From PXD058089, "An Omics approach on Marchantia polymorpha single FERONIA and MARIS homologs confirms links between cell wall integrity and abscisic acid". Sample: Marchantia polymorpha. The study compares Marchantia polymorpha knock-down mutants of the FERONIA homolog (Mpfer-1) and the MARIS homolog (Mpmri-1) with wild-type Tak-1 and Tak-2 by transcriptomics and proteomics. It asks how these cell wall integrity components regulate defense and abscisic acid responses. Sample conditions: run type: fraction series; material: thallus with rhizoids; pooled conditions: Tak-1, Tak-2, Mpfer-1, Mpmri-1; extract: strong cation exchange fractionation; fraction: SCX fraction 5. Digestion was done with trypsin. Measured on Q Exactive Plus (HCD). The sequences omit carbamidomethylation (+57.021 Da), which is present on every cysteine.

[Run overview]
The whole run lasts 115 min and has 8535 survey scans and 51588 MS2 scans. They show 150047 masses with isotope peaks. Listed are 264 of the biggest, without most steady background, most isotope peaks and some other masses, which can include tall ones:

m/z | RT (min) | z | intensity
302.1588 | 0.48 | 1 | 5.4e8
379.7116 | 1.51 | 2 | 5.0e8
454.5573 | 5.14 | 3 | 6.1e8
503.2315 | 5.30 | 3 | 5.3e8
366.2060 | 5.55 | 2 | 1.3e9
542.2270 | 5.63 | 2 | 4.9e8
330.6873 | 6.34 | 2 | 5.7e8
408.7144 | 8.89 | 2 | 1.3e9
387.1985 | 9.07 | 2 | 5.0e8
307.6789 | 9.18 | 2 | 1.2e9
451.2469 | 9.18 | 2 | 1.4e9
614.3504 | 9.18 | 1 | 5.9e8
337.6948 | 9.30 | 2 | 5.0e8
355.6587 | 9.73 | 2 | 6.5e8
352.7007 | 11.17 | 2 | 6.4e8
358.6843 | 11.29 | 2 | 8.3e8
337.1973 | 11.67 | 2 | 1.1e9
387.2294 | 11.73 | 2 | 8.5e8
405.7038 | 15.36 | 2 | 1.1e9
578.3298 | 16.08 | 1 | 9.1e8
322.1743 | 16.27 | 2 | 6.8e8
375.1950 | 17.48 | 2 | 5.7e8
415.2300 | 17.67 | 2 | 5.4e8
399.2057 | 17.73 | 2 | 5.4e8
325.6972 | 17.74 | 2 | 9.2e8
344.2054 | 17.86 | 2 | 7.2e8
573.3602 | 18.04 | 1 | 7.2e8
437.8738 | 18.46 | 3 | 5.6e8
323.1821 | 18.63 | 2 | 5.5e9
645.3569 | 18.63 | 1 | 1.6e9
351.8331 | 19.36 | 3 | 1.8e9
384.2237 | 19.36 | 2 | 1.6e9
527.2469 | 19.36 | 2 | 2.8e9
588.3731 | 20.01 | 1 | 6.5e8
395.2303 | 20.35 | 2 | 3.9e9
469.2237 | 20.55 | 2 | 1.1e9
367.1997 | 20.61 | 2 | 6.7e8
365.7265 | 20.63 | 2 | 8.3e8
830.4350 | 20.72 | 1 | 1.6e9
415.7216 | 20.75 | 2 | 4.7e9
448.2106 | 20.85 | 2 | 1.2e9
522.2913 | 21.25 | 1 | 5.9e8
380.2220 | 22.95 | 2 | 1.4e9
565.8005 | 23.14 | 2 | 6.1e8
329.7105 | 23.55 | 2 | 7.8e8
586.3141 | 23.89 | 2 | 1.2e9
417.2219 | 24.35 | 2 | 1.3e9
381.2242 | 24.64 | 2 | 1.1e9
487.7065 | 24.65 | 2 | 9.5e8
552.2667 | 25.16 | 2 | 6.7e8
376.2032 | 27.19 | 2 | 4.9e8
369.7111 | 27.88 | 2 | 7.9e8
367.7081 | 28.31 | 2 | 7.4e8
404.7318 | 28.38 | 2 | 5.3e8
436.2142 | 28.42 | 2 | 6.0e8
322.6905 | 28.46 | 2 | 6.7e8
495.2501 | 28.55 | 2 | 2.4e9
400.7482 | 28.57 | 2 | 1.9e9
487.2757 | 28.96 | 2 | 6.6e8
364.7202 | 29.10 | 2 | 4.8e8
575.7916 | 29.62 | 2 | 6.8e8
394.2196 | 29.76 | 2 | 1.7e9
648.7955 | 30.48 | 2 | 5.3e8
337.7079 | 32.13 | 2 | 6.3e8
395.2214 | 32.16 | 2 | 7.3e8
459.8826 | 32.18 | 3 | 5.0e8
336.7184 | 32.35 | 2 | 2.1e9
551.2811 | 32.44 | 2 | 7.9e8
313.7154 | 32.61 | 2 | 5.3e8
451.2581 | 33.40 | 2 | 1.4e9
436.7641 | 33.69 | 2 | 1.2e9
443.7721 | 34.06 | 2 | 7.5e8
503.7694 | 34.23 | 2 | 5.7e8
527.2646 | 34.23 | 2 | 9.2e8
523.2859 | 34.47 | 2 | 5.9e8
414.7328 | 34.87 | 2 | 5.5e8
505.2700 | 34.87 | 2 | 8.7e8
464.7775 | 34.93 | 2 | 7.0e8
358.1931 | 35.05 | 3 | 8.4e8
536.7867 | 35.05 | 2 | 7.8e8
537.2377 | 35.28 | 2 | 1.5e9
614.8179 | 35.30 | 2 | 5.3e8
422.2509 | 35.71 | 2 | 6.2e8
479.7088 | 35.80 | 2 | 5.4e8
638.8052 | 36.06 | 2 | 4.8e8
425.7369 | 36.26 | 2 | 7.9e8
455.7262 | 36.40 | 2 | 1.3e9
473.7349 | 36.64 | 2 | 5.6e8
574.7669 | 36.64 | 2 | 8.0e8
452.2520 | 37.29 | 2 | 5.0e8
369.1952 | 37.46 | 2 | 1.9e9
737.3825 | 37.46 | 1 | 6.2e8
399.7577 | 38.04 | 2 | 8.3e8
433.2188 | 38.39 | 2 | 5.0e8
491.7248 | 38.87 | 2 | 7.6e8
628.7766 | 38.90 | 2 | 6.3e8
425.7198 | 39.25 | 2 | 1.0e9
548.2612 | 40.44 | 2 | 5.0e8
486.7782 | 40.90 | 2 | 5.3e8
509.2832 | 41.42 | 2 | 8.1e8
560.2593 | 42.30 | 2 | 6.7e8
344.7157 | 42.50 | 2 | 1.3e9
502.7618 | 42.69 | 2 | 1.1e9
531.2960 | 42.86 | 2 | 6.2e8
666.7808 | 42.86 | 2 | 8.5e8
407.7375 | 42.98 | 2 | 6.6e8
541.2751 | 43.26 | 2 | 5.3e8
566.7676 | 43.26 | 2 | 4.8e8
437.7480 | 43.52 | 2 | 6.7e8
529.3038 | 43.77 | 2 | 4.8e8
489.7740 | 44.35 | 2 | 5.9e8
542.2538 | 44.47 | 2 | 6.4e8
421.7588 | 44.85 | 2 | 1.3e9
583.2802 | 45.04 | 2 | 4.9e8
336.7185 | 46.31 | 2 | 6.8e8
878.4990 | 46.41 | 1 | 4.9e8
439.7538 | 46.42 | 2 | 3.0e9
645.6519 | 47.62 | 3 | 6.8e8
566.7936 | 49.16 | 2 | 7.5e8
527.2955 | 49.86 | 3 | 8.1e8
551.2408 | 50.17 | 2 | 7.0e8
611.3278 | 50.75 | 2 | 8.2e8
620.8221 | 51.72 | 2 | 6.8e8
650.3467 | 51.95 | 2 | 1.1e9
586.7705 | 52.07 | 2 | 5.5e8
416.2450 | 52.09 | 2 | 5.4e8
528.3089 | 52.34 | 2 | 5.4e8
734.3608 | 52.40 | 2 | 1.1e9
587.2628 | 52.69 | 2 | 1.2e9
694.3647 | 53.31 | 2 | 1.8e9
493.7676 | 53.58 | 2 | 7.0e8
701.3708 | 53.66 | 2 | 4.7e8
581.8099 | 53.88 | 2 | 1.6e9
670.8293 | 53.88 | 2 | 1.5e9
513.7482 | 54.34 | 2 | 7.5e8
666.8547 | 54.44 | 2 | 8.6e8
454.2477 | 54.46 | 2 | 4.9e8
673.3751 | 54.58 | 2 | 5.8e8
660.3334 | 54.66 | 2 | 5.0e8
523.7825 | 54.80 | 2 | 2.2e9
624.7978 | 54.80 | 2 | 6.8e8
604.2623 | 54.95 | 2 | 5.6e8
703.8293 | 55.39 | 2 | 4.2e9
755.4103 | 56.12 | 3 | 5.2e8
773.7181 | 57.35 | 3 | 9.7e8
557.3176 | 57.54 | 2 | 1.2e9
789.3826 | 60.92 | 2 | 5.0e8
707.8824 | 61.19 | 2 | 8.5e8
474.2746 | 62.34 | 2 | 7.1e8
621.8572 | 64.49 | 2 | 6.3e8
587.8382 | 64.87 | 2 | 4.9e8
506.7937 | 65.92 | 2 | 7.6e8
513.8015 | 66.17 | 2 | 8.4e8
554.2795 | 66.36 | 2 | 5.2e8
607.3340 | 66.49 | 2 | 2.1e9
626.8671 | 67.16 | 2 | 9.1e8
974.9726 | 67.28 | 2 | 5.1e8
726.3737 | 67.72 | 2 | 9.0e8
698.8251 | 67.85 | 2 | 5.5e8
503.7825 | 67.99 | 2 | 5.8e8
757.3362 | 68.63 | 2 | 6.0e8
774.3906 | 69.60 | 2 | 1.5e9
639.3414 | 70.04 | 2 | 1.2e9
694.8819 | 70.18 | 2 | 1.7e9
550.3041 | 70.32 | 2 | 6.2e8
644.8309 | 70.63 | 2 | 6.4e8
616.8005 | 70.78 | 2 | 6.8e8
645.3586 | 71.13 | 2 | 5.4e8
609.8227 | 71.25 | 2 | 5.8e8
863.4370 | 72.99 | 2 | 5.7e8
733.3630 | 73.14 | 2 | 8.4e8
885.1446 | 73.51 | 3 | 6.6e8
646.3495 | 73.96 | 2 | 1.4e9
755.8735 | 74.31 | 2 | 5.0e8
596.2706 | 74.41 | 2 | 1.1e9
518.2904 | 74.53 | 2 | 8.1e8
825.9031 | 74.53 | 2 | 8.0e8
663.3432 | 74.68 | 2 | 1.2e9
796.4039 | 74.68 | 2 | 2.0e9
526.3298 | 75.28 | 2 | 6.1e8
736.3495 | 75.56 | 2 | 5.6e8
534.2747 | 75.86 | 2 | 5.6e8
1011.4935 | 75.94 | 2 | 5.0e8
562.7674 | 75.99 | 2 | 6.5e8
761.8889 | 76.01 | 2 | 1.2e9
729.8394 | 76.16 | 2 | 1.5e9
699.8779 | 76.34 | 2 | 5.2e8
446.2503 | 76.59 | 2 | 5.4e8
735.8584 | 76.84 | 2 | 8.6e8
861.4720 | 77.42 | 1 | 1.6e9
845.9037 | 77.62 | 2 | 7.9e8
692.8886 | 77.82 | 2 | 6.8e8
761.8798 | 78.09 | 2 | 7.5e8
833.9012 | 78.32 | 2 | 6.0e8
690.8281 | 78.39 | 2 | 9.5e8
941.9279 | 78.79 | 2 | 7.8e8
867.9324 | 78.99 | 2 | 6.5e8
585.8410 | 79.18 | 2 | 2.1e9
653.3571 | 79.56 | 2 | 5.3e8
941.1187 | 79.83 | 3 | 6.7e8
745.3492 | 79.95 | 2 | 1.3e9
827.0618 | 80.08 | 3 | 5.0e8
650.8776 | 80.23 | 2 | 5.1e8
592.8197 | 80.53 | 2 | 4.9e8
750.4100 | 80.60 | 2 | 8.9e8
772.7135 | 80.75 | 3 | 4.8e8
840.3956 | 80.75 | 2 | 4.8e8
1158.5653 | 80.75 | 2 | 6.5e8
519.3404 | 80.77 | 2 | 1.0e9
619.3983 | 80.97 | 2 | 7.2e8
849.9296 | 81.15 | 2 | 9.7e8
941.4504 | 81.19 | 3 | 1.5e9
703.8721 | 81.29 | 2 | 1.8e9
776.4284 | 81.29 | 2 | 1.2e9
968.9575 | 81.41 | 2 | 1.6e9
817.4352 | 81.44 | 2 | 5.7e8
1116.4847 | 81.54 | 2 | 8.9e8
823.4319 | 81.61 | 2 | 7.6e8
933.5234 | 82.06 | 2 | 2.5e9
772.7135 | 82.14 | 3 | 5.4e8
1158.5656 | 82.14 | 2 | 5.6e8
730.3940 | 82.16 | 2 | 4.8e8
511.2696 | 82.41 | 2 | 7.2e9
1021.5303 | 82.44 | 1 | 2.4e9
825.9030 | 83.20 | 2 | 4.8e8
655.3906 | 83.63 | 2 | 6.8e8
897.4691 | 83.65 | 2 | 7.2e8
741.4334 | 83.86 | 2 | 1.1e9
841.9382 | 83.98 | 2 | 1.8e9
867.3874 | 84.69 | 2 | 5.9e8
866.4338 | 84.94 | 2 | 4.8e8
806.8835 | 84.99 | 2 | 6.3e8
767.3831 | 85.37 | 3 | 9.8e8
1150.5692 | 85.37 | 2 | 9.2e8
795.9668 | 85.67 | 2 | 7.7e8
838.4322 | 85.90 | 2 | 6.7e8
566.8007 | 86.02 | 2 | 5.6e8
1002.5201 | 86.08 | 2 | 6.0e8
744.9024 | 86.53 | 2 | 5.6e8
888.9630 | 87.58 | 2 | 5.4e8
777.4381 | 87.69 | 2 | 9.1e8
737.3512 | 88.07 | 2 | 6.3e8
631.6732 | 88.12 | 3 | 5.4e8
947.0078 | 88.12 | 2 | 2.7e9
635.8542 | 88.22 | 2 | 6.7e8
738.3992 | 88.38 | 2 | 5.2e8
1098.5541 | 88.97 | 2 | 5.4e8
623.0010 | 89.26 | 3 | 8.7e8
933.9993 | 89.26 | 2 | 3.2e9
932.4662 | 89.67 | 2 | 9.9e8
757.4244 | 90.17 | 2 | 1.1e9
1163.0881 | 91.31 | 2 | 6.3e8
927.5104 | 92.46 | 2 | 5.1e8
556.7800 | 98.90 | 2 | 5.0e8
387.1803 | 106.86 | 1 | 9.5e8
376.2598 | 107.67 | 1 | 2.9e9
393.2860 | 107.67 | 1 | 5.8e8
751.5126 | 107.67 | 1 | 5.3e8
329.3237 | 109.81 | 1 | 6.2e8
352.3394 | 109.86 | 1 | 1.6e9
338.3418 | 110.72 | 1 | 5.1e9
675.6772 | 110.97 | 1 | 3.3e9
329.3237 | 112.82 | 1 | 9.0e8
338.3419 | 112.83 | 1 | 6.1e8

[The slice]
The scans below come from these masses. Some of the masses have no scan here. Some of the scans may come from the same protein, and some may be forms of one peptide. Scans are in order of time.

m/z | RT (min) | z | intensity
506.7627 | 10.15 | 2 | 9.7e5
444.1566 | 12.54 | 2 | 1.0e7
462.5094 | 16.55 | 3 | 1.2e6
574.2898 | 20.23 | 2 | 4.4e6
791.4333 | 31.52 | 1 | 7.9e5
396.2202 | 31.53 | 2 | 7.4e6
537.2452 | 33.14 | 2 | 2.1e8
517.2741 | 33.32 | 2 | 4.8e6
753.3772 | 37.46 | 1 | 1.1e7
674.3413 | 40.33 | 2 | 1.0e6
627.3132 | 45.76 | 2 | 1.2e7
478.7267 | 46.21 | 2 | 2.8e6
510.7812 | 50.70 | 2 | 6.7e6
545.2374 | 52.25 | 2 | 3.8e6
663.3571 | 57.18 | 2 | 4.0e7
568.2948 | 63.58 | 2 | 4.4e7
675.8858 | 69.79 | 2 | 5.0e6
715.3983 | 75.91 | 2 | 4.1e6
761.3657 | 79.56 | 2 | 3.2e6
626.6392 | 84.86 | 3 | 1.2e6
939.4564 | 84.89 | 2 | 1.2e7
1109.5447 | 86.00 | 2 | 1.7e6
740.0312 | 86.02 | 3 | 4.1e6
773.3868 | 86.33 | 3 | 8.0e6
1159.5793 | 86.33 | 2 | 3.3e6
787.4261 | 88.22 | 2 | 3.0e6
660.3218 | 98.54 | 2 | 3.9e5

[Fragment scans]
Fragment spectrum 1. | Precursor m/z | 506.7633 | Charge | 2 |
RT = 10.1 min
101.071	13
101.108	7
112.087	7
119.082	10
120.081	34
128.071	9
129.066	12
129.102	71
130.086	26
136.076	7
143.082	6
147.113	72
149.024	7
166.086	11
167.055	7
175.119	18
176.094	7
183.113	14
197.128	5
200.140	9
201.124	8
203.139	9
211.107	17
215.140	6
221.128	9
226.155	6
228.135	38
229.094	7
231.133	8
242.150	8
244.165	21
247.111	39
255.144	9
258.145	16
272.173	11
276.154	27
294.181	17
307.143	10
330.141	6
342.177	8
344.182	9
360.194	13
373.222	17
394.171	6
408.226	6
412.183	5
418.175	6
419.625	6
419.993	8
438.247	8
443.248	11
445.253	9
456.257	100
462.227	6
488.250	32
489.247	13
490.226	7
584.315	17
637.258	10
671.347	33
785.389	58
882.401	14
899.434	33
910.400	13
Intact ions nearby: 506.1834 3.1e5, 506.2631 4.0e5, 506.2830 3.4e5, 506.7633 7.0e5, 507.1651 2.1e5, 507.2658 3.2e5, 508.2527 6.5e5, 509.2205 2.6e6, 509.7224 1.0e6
Sequence: INNSQPSPR [confident, 99%]
Fragment annotation: {"175.119": "y_1", "272.173": "y_2", "456.257": "y_4", "584.315": "y_5", "671.347": "y_6", "785.389": "y_7", "899.434": "y_8", "228.135": "b_2", "342.177": "b_3", "255.144": "y_2-NH3", "438.247": "y_4-H2O", "882.401": "y_8-NH3", "211.107": "b_2-NH3", "412.183": "b_4-NH3", "200.140": "a_2", "330.141": "int. NSQ", "101.071": "Q immonium", "112.087": "R-NH3 immonium"}

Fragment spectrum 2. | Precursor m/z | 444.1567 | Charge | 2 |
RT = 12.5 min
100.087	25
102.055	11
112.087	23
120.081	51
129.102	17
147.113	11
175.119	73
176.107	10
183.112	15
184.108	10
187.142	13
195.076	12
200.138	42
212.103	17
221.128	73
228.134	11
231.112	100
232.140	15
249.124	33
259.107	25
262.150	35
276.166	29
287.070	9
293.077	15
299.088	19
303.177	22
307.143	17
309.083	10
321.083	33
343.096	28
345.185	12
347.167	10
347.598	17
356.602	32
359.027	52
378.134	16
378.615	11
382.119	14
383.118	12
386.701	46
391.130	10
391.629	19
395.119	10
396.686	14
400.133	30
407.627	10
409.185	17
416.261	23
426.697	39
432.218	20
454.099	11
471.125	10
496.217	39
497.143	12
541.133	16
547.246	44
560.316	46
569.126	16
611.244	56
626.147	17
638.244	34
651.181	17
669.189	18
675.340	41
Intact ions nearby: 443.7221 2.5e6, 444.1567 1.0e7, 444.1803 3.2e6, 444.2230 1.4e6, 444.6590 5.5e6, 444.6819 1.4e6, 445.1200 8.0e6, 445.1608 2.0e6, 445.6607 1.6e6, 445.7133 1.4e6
Sequence: not identified

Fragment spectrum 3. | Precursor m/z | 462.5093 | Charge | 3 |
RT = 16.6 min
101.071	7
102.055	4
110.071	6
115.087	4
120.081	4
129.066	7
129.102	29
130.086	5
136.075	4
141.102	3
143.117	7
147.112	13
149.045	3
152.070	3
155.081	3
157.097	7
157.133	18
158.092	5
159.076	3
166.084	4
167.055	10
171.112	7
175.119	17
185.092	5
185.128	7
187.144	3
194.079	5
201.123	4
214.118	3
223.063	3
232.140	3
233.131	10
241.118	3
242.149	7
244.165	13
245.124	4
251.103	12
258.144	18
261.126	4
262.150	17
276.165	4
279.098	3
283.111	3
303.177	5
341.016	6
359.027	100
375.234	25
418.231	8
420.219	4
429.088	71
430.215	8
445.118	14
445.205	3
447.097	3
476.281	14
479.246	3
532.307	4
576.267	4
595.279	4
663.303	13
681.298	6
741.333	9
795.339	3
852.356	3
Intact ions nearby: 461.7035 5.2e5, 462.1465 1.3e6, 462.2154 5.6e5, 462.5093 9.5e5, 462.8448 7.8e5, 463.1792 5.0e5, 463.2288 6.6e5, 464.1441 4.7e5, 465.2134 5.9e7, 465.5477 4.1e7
Sequence: unidentified

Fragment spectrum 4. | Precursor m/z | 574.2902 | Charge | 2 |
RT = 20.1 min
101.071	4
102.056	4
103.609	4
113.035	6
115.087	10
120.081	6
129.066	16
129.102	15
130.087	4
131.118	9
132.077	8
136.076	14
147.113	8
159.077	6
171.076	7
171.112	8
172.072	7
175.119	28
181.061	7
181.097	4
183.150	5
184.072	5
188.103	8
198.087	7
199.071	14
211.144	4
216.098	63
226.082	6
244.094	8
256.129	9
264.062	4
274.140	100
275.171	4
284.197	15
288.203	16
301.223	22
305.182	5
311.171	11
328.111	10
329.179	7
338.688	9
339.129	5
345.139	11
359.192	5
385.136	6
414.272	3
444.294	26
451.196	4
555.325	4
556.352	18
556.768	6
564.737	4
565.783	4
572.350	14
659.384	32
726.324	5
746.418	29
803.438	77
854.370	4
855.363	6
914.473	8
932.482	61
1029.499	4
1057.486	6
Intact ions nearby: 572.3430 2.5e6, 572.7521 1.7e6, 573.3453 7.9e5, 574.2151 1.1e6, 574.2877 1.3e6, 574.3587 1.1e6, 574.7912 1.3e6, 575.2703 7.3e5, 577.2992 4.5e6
Sequence: TNEGSSQGVLR [confident, 99%]
Fragment annotation: {"175.119": "y_1", "288.203": "y_2", "444.294": "y_4", "572.350": "y_5", "659.384": "y_6", "746.418": "y_7", "803.438": "y_8", "932.482": "y_9", "216.098": "b_2", "345.139": "b_3", "555.325": "y_5-NH3", "914.473": "y_9-H2O", "1029.499": "y_10-NH3", "198.087": "b_2-H2O", "199.071": "b_2-NH3", "328.111": "b_3-NH3", "385.136": "b_4-NH3", "188.103": "a_2", "226.082": "int. NE-H2O", "244.094": "int. NE", "101.071": "Q immonium", "102.056": "E immonium"}

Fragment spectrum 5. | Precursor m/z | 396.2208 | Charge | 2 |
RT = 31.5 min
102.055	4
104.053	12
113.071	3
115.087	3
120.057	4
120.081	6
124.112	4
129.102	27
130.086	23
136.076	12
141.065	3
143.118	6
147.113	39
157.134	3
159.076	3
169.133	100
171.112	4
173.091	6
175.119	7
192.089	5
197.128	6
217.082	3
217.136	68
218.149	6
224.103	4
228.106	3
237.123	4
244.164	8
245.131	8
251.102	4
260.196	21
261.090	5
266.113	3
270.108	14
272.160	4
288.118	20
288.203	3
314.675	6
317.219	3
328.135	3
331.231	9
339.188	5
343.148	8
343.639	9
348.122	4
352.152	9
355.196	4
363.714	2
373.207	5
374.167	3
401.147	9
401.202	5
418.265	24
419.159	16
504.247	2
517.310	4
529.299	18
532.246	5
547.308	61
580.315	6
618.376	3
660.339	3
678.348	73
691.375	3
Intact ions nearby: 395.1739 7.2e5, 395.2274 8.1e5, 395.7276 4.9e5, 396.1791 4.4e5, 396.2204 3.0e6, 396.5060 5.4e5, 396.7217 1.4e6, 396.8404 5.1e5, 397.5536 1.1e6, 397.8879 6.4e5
Sequence: LMESAIK [confident, 99%]
Fragment annotation: {"147.113": "y_1", "260.196": "y_2", "331.231": "y_3", "418.265": "y_4", "547.308": "y_5", "678.348": "y_6", "245.131": "b_2", "532.246": "b_5", "129.102": "y_1-H2O", "130.086": "y_1-NH3", "529.299": "y_5-H2O", "660.339": "y_6-H2O", "217.136": "a_2", "504.247": "a_5", "141.065": "int. SA-H2O", "159.076": "int. SA", "217.082": "int. ES", "261.090": "int. ME", "270.108": "int. ESA-H2O", "272.160": "int. SAI", "288.118": "int. ESA", "348.122": "int. MES", "401.202": "int. ESAI", "419.159": "int. MESA", "102.055": "E immonium", "104.053": "M immonium"}

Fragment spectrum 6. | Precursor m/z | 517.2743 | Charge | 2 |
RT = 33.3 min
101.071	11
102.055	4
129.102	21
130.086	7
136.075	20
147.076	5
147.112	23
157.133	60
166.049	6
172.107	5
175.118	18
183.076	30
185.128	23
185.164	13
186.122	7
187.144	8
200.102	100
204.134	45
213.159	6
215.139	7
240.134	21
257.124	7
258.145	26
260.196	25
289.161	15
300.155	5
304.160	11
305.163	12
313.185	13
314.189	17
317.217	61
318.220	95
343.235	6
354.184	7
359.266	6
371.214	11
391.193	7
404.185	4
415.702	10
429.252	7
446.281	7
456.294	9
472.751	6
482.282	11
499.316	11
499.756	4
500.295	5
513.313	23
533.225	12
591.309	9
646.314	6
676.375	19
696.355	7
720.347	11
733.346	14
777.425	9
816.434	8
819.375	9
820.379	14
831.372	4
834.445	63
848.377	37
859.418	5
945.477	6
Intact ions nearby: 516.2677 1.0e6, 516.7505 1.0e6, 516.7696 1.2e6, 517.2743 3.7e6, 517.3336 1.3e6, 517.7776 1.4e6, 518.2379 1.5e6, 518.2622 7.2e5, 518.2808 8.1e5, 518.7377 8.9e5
Sequence: AQGTYGPAIR [confident, 99%]
Fragment annotation: {"175.118": "y_1", "456.294": "y_4", "513.313": "y_5", "676.375": "y_6", "777.425": "y_7", "834.445": "y_8", "200.102": "b_2", "257.124": "b_3", "816.434": "y_8-H2O", "945.477": "y_9-NH3", "472.751": "y_9-H2O^2", "183.076": "b_2-NH3", "172.107": "a_2", "101.071": "Q immonium", "136.075": "Y immonium"}
Probable co-eluting peptide: ALDSIEDNR (2+, m/z 516.75): b_2 185.128, y_2 289.161, b_3 300.155, y_3 404.185, y_5 646.314, y_6 733.346, y_7 848.377

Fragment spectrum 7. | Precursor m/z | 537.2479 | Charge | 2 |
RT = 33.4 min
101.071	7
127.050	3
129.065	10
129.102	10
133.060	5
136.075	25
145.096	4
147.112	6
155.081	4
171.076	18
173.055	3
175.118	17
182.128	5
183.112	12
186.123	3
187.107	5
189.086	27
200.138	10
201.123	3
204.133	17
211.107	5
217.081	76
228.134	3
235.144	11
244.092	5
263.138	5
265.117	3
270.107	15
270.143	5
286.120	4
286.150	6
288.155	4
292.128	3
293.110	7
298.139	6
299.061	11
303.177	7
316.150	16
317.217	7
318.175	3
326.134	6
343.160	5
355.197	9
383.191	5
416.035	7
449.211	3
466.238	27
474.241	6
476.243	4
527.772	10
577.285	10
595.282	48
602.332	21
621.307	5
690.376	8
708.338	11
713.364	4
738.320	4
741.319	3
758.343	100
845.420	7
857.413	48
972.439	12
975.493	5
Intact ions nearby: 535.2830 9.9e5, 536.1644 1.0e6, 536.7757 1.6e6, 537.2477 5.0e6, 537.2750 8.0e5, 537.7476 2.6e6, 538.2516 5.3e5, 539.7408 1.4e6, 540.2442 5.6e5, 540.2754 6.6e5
Sequence: TDVYEYQR [confident, 99%]
Fragment annotation: {"175.118": "y_1", "303.177": "y_2", "466.238": "y_3", "595.282": "y_4", "758.343": "y_5", "857.413": "y_6", "972.439": "y_7", "217.081": "b_2", "316.150": "b_3", "286.150": "y_2-NH3", "449.211": "y_3-NH3", "741.319": "y_5-NH3", "298.139": "b_3-H2O", "189.086": "a_2", "288.155": "a_3", "235.144": "int. VY-CO", "263.138": "int. VY", "265.117": "int. YE-CO", "292.128": "int. YQ", "293.110": "int. YE", "101.071": "Q immonium", "136.075": "Y immonium"}
Probable co-eluting peptide: QVDQPGMIGK (2+, m/z 536.77): y_1 147.112, y_2 204.133, b_2 228.134, y_3 317.217, b_3 343.160, y_6 602.332, y_8 845.420

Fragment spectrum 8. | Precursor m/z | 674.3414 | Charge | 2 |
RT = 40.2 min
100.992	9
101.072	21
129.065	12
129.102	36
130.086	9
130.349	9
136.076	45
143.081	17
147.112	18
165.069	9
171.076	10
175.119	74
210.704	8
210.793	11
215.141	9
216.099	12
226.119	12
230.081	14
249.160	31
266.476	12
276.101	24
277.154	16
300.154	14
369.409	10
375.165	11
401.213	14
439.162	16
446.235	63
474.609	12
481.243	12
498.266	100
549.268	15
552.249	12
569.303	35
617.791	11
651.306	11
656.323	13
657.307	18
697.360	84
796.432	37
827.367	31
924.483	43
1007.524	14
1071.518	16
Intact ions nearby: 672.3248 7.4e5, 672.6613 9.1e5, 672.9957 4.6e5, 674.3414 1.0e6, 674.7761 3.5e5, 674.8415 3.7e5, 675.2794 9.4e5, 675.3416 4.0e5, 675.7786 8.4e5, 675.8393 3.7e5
Sequence: IYM(ox)QVQAPPER [confident, 99%]
Fragment annotation: {"175.119": "y_1", "401.213": "y_3", "498.266": "y_4", "569.303": "y_5", "697.360": "y_6", "796.432": "y_7", "924.483": "y_8", "1071.518": "y_9", "617.791": "y_10^2", "277.154": "b_2", "552.249": "b_4", "651.306": "b_5", "481.243": "y_4-NH3", "1007.524": "y_9-CH4SO", "249.160": "a_2", "276.101": "int. M(ox)Q", "375.165": "int. M(ox)QV", "439.162": "int. YM(ox)Q", "101.072": "Q immonium", "136.076": "Y immonium"}

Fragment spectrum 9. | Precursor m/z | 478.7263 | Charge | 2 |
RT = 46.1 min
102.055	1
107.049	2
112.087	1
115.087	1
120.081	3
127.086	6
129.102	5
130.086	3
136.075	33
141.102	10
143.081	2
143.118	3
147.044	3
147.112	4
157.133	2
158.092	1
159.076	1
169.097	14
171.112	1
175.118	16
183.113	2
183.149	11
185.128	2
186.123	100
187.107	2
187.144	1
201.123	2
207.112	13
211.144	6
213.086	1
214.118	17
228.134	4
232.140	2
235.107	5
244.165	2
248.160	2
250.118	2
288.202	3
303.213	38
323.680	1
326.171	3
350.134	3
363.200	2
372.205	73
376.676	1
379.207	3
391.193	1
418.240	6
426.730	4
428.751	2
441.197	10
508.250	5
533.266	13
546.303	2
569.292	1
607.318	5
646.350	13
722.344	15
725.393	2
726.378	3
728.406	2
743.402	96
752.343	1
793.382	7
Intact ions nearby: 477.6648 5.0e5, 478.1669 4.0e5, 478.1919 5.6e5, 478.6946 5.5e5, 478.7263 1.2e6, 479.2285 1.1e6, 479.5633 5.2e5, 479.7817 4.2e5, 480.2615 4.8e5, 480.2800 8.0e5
Sequence: YADVEFGR [confident, 99%]
Fragment annotation: {"175.118": "y_1", "232.140": "y_2", "379.207": "y_3", "508.250": "y_4", "607.318": "y_5", "722.344": "y_6", "793.382": "y_7", "235.107": "b_2", "350.134": "b_3", "158.092": "y_1-NH3", "207.112": "a_2", "102.055": "E immonium", "112.087": "R-NH3 immonium", "120.081": "F immonium", "136.075": "Y immonium"}

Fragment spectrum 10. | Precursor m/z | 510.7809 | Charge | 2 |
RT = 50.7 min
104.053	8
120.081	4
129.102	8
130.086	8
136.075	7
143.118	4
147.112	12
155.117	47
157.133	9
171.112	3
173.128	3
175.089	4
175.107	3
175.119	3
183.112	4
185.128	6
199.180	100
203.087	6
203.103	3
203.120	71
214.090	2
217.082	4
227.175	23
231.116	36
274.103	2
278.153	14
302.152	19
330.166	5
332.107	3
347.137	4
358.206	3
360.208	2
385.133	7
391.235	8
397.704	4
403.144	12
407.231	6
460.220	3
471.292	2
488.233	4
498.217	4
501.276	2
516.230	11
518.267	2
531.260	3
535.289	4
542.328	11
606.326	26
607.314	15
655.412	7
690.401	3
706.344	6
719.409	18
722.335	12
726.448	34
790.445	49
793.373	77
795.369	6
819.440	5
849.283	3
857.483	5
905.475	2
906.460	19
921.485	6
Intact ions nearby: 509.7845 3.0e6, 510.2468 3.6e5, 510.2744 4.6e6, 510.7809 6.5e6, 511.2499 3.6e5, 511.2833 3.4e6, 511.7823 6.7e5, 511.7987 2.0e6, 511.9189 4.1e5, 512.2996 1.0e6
Sequence: VMAIAQM(ox)IK [confident, 99%]
Fragment annotation: {"147.112": "y_1", "407.231": "y_3", "535.289": "y_4", "606.326": "y_5", "719.409": "y_6", "360.208": "y_6^2", "790.445": "y_7", "921.485": "y_8", "231.116": "b_2", "302.152": "b_3", "129.102": "y_1-H2O", "130.086": "y_1-NH3", "471.292": "y_4-CH4SO", "518.267": "y_4-NH3", "542.328": "y_5-CH4SO", "655.412": "y_6-CH4SO", "726.448": "y_7-CH4SO", "857.483": "y_8-CH4SO", "203.120": "a_2", "347.137": "int. AQM(ox)", "460.220": "int. IAQM(ox)", "104.053": "M immonium"}

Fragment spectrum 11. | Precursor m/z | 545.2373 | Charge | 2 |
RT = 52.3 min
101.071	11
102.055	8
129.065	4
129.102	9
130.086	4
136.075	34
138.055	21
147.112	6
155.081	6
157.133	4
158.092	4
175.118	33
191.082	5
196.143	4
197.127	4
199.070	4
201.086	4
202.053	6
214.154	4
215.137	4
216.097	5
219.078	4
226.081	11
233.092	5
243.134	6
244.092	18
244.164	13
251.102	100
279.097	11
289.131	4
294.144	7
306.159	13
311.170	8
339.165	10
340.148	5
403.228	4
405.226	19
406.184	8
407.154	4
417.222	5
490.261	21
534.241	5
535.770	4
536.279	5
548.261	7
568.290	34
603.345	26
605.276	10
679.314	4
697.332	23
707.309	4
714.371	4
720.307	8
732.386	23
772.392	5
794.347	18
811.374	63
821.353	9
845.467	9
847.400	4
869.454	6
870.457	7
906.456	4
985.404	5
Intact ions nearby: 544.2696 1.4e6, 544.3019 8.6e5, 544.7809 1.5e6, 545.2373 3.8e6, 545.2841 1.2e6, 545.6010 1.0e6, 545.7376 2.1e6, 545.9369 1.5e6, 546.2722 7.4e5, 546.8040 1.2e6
Sequence: DYNEYVMR [confident, 99%]
Fragment annotation: {"175.118": "y_1", "306.159": "y_2", "405.226": "y_3", "568.290": "y_4", "697.332": "y_5", "811.374": "y_6", "279.097": "b_2", "158.092": "y_1-NH3", "289.131": "y_2-NH3", "794.347": "y_6-NH3", "251.102": "a_2", "216.097": "int. NE-CO", "226.081": "int. NE-H2O", "244.092": "int. NE", "407.154": "int. YNE", "102.055": "E immonium", "136.075": "Y immonium"}

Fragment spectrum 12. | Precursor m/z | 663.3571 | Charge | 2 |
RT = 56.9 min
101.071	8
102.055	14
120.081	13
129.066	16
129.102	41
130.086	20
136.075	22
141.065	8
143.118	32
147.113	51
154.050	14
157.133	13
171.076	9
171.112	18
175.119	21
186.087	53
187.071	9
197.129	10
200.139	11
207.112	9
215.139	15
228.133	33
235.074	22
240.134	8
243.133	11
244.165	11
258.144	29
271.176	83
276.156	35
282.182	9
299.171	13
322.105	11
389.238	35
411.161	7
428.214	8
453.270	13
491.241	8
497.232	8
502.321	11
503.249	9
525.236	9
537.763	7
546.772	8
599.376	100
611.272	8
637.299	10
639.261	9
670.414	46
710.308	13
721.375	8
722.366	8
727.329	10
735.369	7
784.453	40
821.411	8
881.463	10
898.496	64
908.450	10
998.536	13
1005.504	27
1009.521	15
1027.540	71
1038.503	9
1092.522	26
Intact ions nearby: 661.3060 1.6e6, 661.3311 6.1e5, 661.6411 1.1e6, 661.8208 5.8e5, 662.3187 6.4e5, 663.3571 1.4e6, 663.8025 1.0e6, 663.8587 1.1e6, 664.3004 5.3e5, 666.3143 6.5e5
Sequence: AGGLENNAPLLEK [confident, 99%]
Fragment annotation: {"147.113": "y_1", "276.156": "y_2", "389.238": "y_3", "502.321": "y_4", "599.376": "y_5", "670.414": "y_6", "784.453": "y_7", "898.496": "y_8", "1027.540": "y_9", "129.066": "b_2", "186.087": "b_3", "299.171": "b_4", "428.214": "b_5", "727.329": "b_8", "129.102": "y_1-H2O", "130.086": "y_1-NH3", "258.144": "y_2-H2O", "881.463": "y_8-NH3", "1009.521": "y_9-H2O", "710.308": "b_8-NH3", "101.071": "a_2", "271.176": "a_4", "143.118": "int. GL-CO", "171.112": "int. GL", "215.139": "int. LE-CO", "228.133": "int. GGL", "243.133": "int. LE", "282.182": "int. APL", "453.270": "int. PLLE", "102.055": "E immonium"}

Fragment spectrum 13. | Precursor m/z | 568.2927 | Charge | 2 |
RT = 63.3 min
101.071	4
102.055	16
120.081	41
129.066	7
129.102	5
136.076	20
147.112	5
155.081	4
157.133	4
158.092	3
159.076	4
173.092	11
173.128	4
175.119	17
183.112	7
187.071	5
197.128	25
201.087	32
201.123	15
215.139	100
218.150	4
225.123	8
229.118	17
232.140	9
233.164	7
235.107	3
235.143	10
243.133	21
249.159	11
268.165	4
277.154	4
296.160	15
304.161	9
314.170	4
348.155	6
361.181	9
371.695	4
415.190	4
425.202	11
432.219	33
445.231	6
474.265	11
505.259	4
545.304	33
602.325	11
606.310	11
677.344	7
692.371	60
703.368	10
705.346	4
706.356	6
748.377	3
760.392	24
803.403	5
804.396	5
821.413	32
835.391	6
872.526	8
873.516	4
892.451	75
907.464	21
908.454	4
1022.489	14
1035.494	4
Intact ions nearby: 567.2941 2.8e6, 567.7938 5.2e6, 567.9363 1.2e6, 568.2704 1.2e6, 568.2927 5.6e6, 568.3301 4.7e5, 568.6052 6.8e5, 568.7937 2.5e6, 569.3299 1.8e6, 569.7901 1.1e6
Sequence: LDFGTQIEGR [confident, 99%]
Fragment annotation: {"175.119": "y_1", "232.140": "y_2", "361.181": "y_3", "474.265": "y_4", "602.325": "y_5", "703.368": "y_6", "760.392": "y_7", "907.464": "y_8", "1022.489": "y_9", "229.118": "b_2", "158.092": "y_1-NH3", "371.695": "y_7-H2O^2", "445.231": "y_8-H2O^2", "201.123": "a_2", "101.071": "Q immonium", "102.055": "E immonium", "120.081": "F immonium"}
Probable co-eluting peptide: EIAEFIQER (2+, m/z 567.79): b_2 243.133, y_2 304.161, b_3 314.170, y_3 432.219, y_4 545.304, y_5 692.371, y_6 821.413, y_7 892.451

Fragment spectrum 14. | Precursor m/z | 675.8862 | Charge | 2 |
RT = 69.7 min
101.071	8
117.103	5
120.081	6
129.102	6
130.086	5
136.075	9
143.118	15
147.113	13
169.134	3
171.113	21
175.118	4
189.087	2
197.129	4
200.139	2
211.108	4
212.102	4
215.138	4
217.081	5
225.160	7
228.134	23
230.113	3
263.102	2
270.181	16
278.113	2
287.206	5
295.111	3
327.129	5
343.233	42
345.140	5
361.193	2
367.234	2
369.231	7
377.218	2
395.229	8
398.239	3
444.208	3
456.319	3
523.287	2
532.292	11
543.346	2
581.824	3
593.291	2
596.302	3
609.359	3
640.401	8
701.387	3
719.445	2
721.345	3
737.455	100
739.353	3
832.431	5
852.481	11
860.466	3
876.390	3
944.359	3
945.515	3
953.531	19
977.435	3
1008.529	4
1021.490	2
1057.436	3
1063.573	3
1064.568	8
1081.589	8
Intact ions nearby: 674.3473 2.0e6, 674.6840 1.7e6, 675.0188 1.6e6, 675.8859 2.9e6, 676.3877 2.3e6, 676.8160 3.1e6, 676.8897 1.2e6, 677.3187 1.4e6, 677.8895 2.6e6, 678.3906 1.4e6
Sequence: GLVQTDPPSIPVK [confident, 99%]
Fragment annotation: {"147.113": "y_1", "343.233": "y_3", "456.319": "y_4", "543.346": "y_5", "640.401": "y_6", "737.455": "y_7", "369.231": "y_7^2", "852.481": "y_8", "953.531": "y_9", "1081.589": "y_10", "171.113": "b_2", "270.181": "b_3", "398.239": "b_4", "1008.529": "b_10", "129.102": "y_1-H2O", "130.086": "y_1-NH3", "719.445": "y_7-H2O", "1063.573": "y_10-H2O", "1064.568": "y_10-NH3", "532.292": "y_10-H2O^2", "581.824": "y_11-H2O^2", "596.302": "b_6-H2O", "143.118": "a_2", "169.134": "int. PV-CO", "189.087": "int. TD-CO", "197.129": "int. PV", "200.139": "int. VQ-CO", "212.102": "int. QT-H2O", "217.081": "int. TD", "228.134": "int. VQ", "230.113": "int. QT", "327.129": "int. QTD-H2O", "345.140": "int. QTD", "395.229": "int. PPSI", "444.208": "int. VQTD", "101.071": "Q immonium"}

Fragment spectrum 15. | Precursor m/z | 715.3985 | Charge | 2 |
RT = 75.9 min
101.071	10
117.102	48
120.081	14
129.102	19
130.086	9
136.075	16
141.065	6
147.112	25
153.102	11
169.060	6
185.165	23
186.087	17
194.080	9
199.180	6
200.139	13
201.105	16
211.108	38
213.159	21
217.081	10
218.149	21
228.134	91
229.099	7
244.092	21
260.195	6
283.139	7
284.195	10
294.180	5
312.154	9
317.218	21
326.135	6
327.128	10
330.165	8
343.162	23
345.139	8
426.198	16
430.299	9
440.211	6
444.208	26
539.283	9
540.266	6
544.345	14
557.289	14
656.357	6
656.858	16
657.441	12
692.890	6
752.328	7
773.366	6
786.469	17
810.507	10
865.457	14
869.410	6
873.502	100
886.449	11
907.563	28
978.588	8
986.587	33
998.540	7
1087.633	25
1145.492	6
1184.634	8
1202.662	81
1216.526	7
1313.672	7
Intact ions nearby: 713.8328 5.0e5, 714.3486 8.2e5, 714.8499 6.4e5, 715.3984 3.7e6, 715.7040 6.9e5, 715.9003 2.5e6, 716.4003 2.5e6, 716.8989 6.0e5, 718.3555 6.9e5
Sequence: VQDTISELNIVAK [confident, 99%]
Fragment annotation: {"147.112": "y_1", "218.149": "y_2", "317.218": "y_3", "430.299": "y_4", "544.345": "y_5", "786.469": "y_7", "873.502": "y_8", "986.587": "y_9", "1087.633": "y_10", "1202.662": "y_11", "228.134": "b_2", "343.162": "b_3", "444.208": "b_4", "557.289": "b_5", "773.366": "b_7", "886.449": "b_8", "129.102": "y_1-H2O", "130.086": "y_1-NH3", "656.858": "y_12-H2O^2", "211.108": "b_2-NH3", "326.135": "b_3-NH3", "426.198": "b_4-H2O", "539.283": "b_5-H2O", "540.266": "b_5-NH3", "200.139": "a_2", "185.165": "int. IV-CO", "213.159": "int. IV", "217.081": "int. DT", "244.092": "int. QD", "284.195": "int. IVA", "312.154": "int. DTI-H2O", "327.128": "int. QDT-H2O", "330.165": "int. DTI", "345.139": "int. QDT", "101.071": "Q immonium"}

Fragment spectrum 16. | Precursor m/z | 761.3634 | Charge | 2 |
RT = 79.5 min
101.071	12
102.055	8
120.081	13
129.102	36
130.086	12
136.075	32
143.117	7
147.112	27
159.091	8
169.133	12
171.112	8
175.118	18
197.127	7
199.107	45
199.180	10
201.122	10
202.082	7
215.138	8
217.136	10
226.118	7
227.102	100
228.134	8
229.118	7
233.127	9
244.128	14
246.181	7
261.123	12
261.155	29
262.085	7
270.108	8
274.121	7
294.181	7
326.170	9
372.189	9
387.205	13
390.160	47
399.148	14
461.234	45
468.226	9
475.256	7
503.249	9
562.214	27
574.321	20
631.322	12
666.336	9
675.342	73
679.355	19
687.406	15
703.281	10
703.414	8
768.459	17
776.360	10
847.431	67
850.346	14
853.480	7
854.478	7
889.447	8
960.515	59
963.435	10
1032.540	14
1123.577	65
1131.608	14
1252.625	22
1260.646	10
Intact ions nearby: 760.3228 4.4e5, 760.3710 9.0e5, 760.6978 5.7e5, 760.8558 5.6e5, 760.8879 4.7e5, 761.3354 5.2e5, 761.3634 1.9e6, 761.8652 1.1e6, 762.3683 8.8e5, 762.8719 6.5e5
Sequence: GDPEYICLLAENK [confident, 99%]
Fragment annotation: {"147.112": "y_1", "261.155": "y_2", "461.234": "y_4", "574.321": "y_5", "687.406": "y_6", "847.431": "y_7", "960.515": "y_8", "1123.577": "y_9", "1252.625": "y_10", "675.342": "y_11^2", "270.108": "b_3", "399.148": "b_4", "562.214": "b_5", "129.102": "y_1-H2O", "130.086": "y_1-NH3", "244.128": "y_2-NH3", "372.189": "y_3-H2O", "666.336": "y_11-H2O^2", "199.107": "int. PE-CO", "227.102": "int. PE", "274.121": "int. IC", "387.205": "int. ICL", "503.249": "int. PEYI", "776.360": "int. PEYICL", "102.055": "E immonium", "136.075": "Y immonium"}

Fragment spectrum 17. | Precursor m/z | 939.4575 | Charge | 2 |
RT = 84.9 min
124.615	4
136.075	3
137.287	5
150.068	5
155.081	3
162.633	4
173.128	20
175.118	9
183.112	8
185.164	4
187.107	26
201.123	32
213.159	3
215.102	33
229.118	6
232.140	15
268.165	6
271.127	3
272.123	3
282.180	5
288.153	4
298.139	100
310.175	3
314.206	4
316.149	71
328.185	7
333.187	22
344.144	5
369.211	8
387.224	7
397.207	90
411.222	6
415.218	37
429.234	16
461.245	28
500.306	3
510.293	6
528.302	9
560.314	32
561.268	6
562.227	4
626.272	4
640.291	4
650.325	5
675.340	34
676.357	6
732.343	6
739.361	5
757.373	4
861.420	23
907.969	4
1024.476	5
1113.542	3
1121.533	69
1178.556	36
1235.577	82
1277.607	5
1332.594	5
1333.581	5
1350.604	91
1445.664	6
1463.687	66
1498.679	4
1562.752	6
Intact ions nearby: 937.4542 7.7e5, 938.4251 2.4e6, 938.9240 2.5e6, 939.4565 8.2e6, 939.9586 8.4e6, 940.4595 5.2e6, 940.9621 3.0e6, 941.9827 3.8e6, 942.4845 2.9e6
Sequence: DVTVLDGGPYWDVQTGR [confident, 99%]
Fragment annotation: {"175.118": "y_1", "232.140": "y_2", "333.187": "y_3", "461.245": "y_4", "560.314": "y_5", "675.340": "y_6", "861.420": "y_7", "1024.476": "y_8", "1121.533": "y_9", "561.268": "y_9^2", "1178.556": "y_10", "1235.577": "y_11", "1350.604": "y_12", "1463.687": "y_13", "732.343": "y_13^2", "1562.752": "y_14", "215.102": "b_2", "316.149": "b_3", "415.218": "b_4", "528.302": "b_5", "757.373": "b_8", "1332.594": "y_12-H2O", "1333.581": "y_12-NH3", "1445.664": "y_13-H2O", "298.139": "b_3-H2O", "397.207": "b_4-H2O", "510.293": "b_5-H2O", "739.361": "b_8-H2O", "187.107": "a_2", "288.153": "a_3", "387.224": "a_4", "500.306": "a_5", "155.081": "int. GP", "173.128": "int. VT-CO", "183.112": "int. VT-H2O", "185.164": "int. VL-CO", "201.123": "int. VT", "213.159": "int. VL", "229.118": "int. LD", "314.206": "int. TVL", "328.185": "int. VLD", "429.234": "int. TVLD", "562.227": "int. PYWD", "136.075": "Y immonium"}

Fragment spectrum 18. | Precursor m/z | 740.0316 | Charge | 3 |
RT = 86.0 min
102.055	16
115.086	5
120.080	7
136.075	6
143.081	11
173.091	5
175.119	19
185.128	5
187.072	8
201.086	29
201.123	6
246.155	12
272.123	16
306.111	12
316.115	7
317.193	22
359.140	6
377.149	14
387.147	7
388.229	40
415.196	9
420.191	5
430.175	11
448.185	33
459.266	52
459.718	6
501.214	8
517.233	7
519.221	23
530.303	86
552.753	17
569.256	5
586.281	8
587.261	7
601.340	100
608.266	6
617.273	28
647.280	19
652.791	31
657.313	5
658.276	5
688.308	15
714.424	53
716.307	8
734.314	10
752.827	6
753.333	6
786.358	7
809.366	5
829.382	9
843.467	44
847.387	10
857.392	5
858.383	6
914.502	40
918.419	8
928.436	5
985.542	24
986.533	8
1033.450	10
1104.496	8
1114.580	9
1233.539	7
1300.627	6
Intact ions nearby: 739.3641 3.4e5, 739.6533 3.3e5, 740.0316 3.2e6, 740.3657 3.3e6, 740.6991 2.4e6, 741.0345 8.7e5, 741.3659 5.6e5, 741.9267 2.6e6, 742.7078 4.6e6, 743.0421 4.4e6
Sequence: ASM(ox)AAAQSLADAEAAELAAAAAAR [confident, 99%]
Fragment annotation: {"175.119": "y_1", "246.155": "y_2", "317.193": "y_3", "388.229": "y_4", "459.266": "y_5", "530.303": "y_6", "601.340": "y_7", "714.424": "y_8", "843.467": "y_9", "914.502": "y_10", "985.542": "y_11", "1114.580": "y_12", "306.111": "b_3", "377.149": "b_4", "448.185": "b_5", "519.221": "b_6", "647.280": "b_7", "734.314": "b_8", "1033.450": "b_11", "1104.496": "b_12", "1233.539": "b_13", "359.140": "b_4-H2O", "430.175": "b_5-H2O", "501.214": "b_6-H2O", "716.307": "b_8-H2O", "829.382": "b_9-H2O", "420.191": "a_5", "115.086": "int. AA-CO", "143.081": "int. AA", "173.091": "int. AE-CO", "185.128": "int. LA", "187.072": "int. AD", "201.086": "int. AE", "201.123": "int. SL", "272.123": "int. AEA", "316.115": "int. DAE", "102.055": "E immonium"}

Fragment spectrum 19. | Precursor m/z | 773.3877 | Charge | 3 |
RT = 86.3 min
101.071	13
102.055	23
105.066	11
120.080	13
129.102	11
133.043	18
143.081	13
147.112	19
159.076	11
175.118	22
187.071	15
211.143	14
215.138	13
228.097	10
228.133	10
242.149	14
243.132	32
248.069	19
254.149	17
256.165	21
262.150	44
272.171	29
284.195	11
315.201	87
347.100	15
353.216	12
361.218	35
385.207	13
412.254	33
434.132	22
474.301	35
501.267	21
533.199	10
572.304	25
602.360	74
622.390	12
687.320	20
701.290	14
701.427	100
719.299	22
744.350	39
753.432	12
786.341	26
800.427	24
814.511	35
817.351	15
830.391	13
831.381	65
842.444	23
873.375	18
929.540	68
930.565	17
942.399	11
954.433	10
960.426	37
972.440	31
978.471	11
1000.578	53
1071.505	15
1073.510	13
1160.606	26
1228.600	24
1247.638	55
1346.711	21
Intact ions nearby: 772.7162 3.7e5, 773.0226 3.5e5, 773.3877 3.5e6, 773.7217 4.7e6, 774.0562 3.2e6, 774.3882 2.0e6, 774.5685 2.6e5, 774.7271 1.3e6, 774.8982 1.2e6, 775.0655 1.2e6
Sequence: AALESSCPGVVSCADIVQIVSR [confident, 99%]
Fragment annotation: {"175.118": "y_1", "262.150": "y_2", "361.218": "y_3", "474.301": "y_4", "602.360": "y_5", "701.427": "y_6", "814.511": "y_7", "929.540": "y_8", "1000.578": "y_9", "1160.606": "y_10", "1247.638": "y_11", "1346.711": "y_12", "800.427": "y_15^2", "143.081": "b_2", "256.165": "b_3", "385.207": "b_4", "719.299": "b_7", "873.375": "b_9", "972.440": "b_10", "1071.505": "b_11", "701.290": "b_7-H2O", "954.433": "b_10-H2O", "159.076": "int. AD-CO", "187.071": "int. AD", "215.138": "int. LE-CO", "228.133": "int. VQ", "242.149": "int. QI", "243.132": "int. LE", "248.069": "int. SC", "254.149": "int. PGV", "347.100": "int. CAD", "353.216": "int. PGVV", "434.132": "int. SCAD", "101.071": "Q immonium", "102.055": "E immonium", "133.043": "C(cam) immonium"}

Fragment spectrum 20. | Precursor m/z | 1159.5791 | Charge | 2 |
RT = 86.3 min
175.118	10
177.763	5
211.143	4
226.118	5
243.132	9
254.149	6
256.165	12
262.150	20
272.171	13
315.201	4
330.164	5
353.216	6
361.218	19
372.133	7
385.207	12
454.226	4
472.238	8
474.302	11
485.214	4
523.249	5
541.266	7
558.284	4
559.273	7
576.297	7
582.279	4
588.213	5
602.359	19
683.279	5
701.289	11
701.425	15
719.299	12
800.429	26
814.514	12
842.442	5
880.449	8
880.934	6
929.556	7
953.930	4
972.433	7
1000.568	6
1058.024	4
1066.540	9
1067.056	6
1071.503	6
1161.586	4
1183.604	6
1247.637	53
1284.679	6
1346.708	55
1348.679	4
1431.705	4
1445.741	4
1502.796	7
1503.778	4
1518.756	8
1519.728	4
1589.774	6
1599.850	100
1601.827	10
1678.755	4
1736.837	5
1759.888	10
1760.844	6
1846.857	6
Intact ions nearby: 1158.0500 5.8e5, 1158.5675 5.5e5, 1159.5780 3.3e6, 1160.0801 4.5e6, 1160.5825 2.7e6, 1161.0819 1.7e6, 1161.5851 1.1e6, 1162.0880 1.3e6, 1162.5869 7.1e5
Same neutral mass as scan 19, at another charge and at about the same time. The peaks in common include scan 19's y_4, y_5, y_6, y_7, y_9, y_11, y_12 and y_15^2.
Sequence: AALESSCPGVVSCADIVQIVSR [confident, 99%]
Fragment annotation: {"175.118": "y_1", "262.150": "y_2", "361.218": "y_3", "474.302": "y_4", "602.359": "y_5", "701.425": "y_6", "814.514": "y_7", "1000.568": "y_9", "1247.637": "y_11", "1346.708": "y_12", "1502.796": "y_14", "1599.850": "y_15", "800.429": "y_15^2", "1759.888": "y_16", "880.449": "y_16^2", "256.165": "b_3", "385.207": "b_4", "472.238": "b_5", "559.273": "b_6", "719.299": "b_7", "972.433": "b_10", "1071.503": "b_11", "454.226": "b_5-H2O", "541.266": "b_6-H2O", "701.289": "b_7-H2O", "243.132": "int. LE", "254.149": "int. PGV", "330.164": "int. LES", "353.216": "int. PGVV"}

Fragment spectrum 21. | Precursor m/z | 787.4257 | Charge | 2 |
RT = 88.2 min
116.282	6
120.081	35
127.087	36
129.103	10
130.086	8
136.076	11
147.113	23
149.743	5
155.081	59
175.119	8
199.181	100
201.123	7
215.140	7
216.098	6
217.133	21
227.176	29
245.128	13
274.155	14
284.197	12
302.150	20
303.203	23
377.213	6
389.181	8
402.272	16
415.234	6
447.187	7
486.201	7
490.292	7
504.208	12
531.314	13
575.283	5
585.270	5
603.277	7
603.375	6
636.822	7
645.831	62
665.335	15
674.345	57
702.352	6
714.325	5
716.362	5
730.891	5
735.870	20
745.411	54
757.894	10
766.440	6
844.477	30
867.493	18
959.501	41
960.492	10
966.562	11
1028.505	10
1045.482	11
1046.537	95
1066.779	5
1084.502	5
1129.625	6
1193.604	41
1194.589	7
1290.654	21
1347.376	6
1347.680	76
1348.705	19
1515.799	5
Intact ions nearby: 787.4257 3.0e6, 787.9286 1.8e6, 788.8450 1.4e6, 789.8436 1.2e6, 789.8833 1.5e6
Sequence: LIGPFSDVVDEVGVK [confident, 99%]
Fragment annotation: {"147.113": "y_1", "303.203": "y_3", "402.272": "y_4", "531.314": "y_5", "745.411": "y_7", "844.477": "y_8", "959.501": "y_9", "1046.537": "y_10", "1193.604": "y_11", "1290.654": "y_12", "645.831": "y_12^2", "1347.680": "y_13", "674.345": "y_13^2", "730.891": "y_14^2", "227.176": "b_2", "284.197": "b_3", "129.103": "y_1-H2O", "130.086": "y_1-NH3", "636.822": "y_12-H2O^2", "665.335": "y_13-H2O^2", "199.181": "a_2", "127.087": "int. GP-CO", "155.081": "int. GP", "217.133": "int. PF-CO", "245.128": "int. PF", "302.150": "int. GPF", "389.181": "int. GPFS", "415.234": "int. IGPF", "447.187": "int. PFSD", "120.081": "F immonium"}

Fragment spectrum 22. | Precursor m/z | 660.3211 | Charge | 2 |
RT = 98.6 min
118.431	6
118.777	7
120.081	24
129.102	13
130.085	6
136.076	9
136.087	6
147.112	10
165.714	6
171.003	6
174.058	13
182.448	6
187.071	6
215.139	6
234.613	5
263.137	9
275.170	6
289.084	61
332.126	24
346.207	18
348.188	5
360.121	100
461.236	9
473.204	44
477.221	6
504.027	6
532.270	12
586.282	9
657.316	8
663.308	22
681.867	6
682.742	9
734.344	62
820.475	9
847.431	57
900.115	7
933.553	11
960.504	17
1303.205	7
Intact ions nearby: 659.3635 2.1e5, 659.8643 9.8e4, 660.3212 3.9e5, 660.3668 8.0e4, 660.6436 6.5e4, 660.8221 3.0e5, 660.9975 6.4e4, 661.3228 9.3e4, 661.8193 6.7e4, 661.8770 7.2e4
Sequence: (ac)-MDALIAMADAGAK [confident, 99%]
Fragment annotation: {"147.112": "y_1", "275.170": "y_3", "346.207": "y_4", "461.236": "y_5", "532.270": "y_6", "663.308": "y_7", "734.344": "y_8", "847.431": "y_9", "960.504": "y_10", "174.058": "b_1", "289.084": "b_2", "360.121": "b_3", "473.204": "b_4", "586.282": "b_5", "657.316": "b_6", "129.102": "y_1-H2O", "130.085": "y_1-NH3", "332.126": "a_3", "187.071": "int. DA"}

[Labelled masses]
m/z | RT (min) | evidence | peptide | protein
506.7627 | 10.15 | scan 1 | INNSQPSPR | alpha,alpha-trehalose-phosphate synthase (UDP-forming) (A0AAF6BSI6)
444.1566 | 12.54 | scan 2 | not assigned | -
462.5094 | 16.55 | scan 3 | not assigned | -
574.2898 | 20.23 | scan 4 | TNEGSSQGVLR | choline-phosphate cytidylyltransferase (A0AAF6B0C0)
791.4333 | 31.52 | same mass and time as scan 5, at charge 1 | LMESAIK | choline-phosphate cytidylyltransferase (A0AAF6B0C0)
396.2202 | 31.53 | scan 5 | LMESAIK | choline-phosphate cytidylyltransferase (A0AAF6B0C0)
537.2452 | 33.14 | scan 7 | TDVYEYQR | alpha,alpha-trehalose-phosphate synthase (UDP-forming) (A0AAF6BSI6)
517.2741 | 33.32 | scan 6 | AQGTYGPAIR | Amine oxidase domain-containing protein (A0A176WD60)
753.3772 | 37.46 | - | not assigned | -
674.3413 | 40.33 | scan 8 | IYM(ox)QVQAPPER | alpha,alpha-trehalose-phosphate synthase (UDP-forming) (A0AAF6BSI6)
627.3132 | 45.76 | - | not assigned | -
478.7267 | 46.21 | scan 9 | YADVEFGR | alpha,alpha-trehalose-phosphate synthase (UDP-forming) (A0AAF6BSI6)
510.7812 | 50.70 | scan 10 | VMAIAQM(ox)IK | dihydropyrimidine dehydrogenase (NADP(+)) (A0AAF6AQT6)
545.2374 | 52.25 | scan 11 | DYNEYVMR | choline-phosphate cytidylyltransferase (A0AAF6B0C0)
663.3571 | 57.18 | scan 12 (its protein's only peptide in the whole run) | AGGLENNAPLLEK | Copper transport protein (A0A176VM04) (rests on one peptide)
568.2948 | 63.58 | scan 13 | LDFGTQIEGR | Methionine aminopeptidase 2 (A0A176VMW3)
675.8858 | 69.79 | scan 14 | GLVQTDPPSIPVK | Methionine aminopeptidase 2 (A0A176VMW3)
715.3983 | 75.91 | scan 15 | VQDTISELNIVAK | choline-phosphate cytidylyltransferase (A0AAF6B0C0)
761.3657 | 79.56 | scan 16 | GDPEYICLLAENK | SIS domain-containing protein (A0AAF6BRY2)
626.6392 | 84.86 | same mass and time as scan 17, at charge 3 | DVTVLDGGPYWDVQTGR | Peroxidase (A0A176VWY9)
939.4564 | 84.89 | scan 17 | DVTVLDGGPYWDVQTGR | Peroxidase (A0A176VWY9)
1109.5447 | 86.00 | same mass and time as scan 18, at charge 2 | ASM(ox)AAAQSLADAEAAELAAAAAAR | SIS domain-containing protein (A0AAF6BRY2)
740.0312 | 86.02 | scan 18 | ASM(ox)AAAQSLADAEAAELAAAAAAR | SIS domain-containing protein (A0AAF6BRY2)
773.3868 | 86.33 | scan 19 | AALESSCPGVVSCADIVQIVSR | Peroxidase (A0A176VWY9)
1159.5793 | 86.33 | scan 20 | AALESSCPGVVSCADIVQIVSR | Peroxidase (A0A176VWY9)
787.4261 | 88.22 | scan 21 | LIGPFSDVVDEVGVK | Amine oxidase domain-containing protein (A0A176WD60)
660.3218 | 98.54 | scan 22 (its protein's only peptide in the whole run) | (ac)-MDALIAMADAGAK | Sodium/hydrogen exchanger (A0AAF6ART4) (rests on one peptide)

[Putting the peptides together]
- Scans 1, 7, 8 and 9: 4 peptides of alpha,alpha-trehalose-phosphate synthase (UDP-forming) (Mp_6g15910, A0AAF6BSI6). These scans cover residues 501-508, 816-823, 951-961 and 1031-1039 of its 1051 residues.
- Scans 4, 5, 11 and 15: 4 peptides of choline-phosphate cytidylyltransferase (Mp_3g13190, A0AAF6B0C0). These scans cover residues 190-197, 242-254, 284-290 and 316-326 of its 333 residues.
- Scans 6 and 21: 2 peptides of Amine oxidase domain-containing protein (AXG93_4201s1120, A0A176WD60). These scans cover residues 263-277 and 538-547 of its 605 residues.
- Scans 13 and 14: 2 peptides of Methionine aminopeptidase 2 (AXG93_412s1330, A0A176VMW3). These scans cover residues 94-106 and 230-239 of its 458 residues.
- Scans 16 and 18: 2 peptides of SIS domain-containing protein (Mp_6g14330, A0AAF6BRY2). These scans cover residues 51-74 and 424-436 of its 478 residues.
- Scans 17, 19 and 20: 2 peptides of Peroxidase (AXG93_2632s1070, A0A176VWY9). These scans cover residues 102-140 of its 303 residues.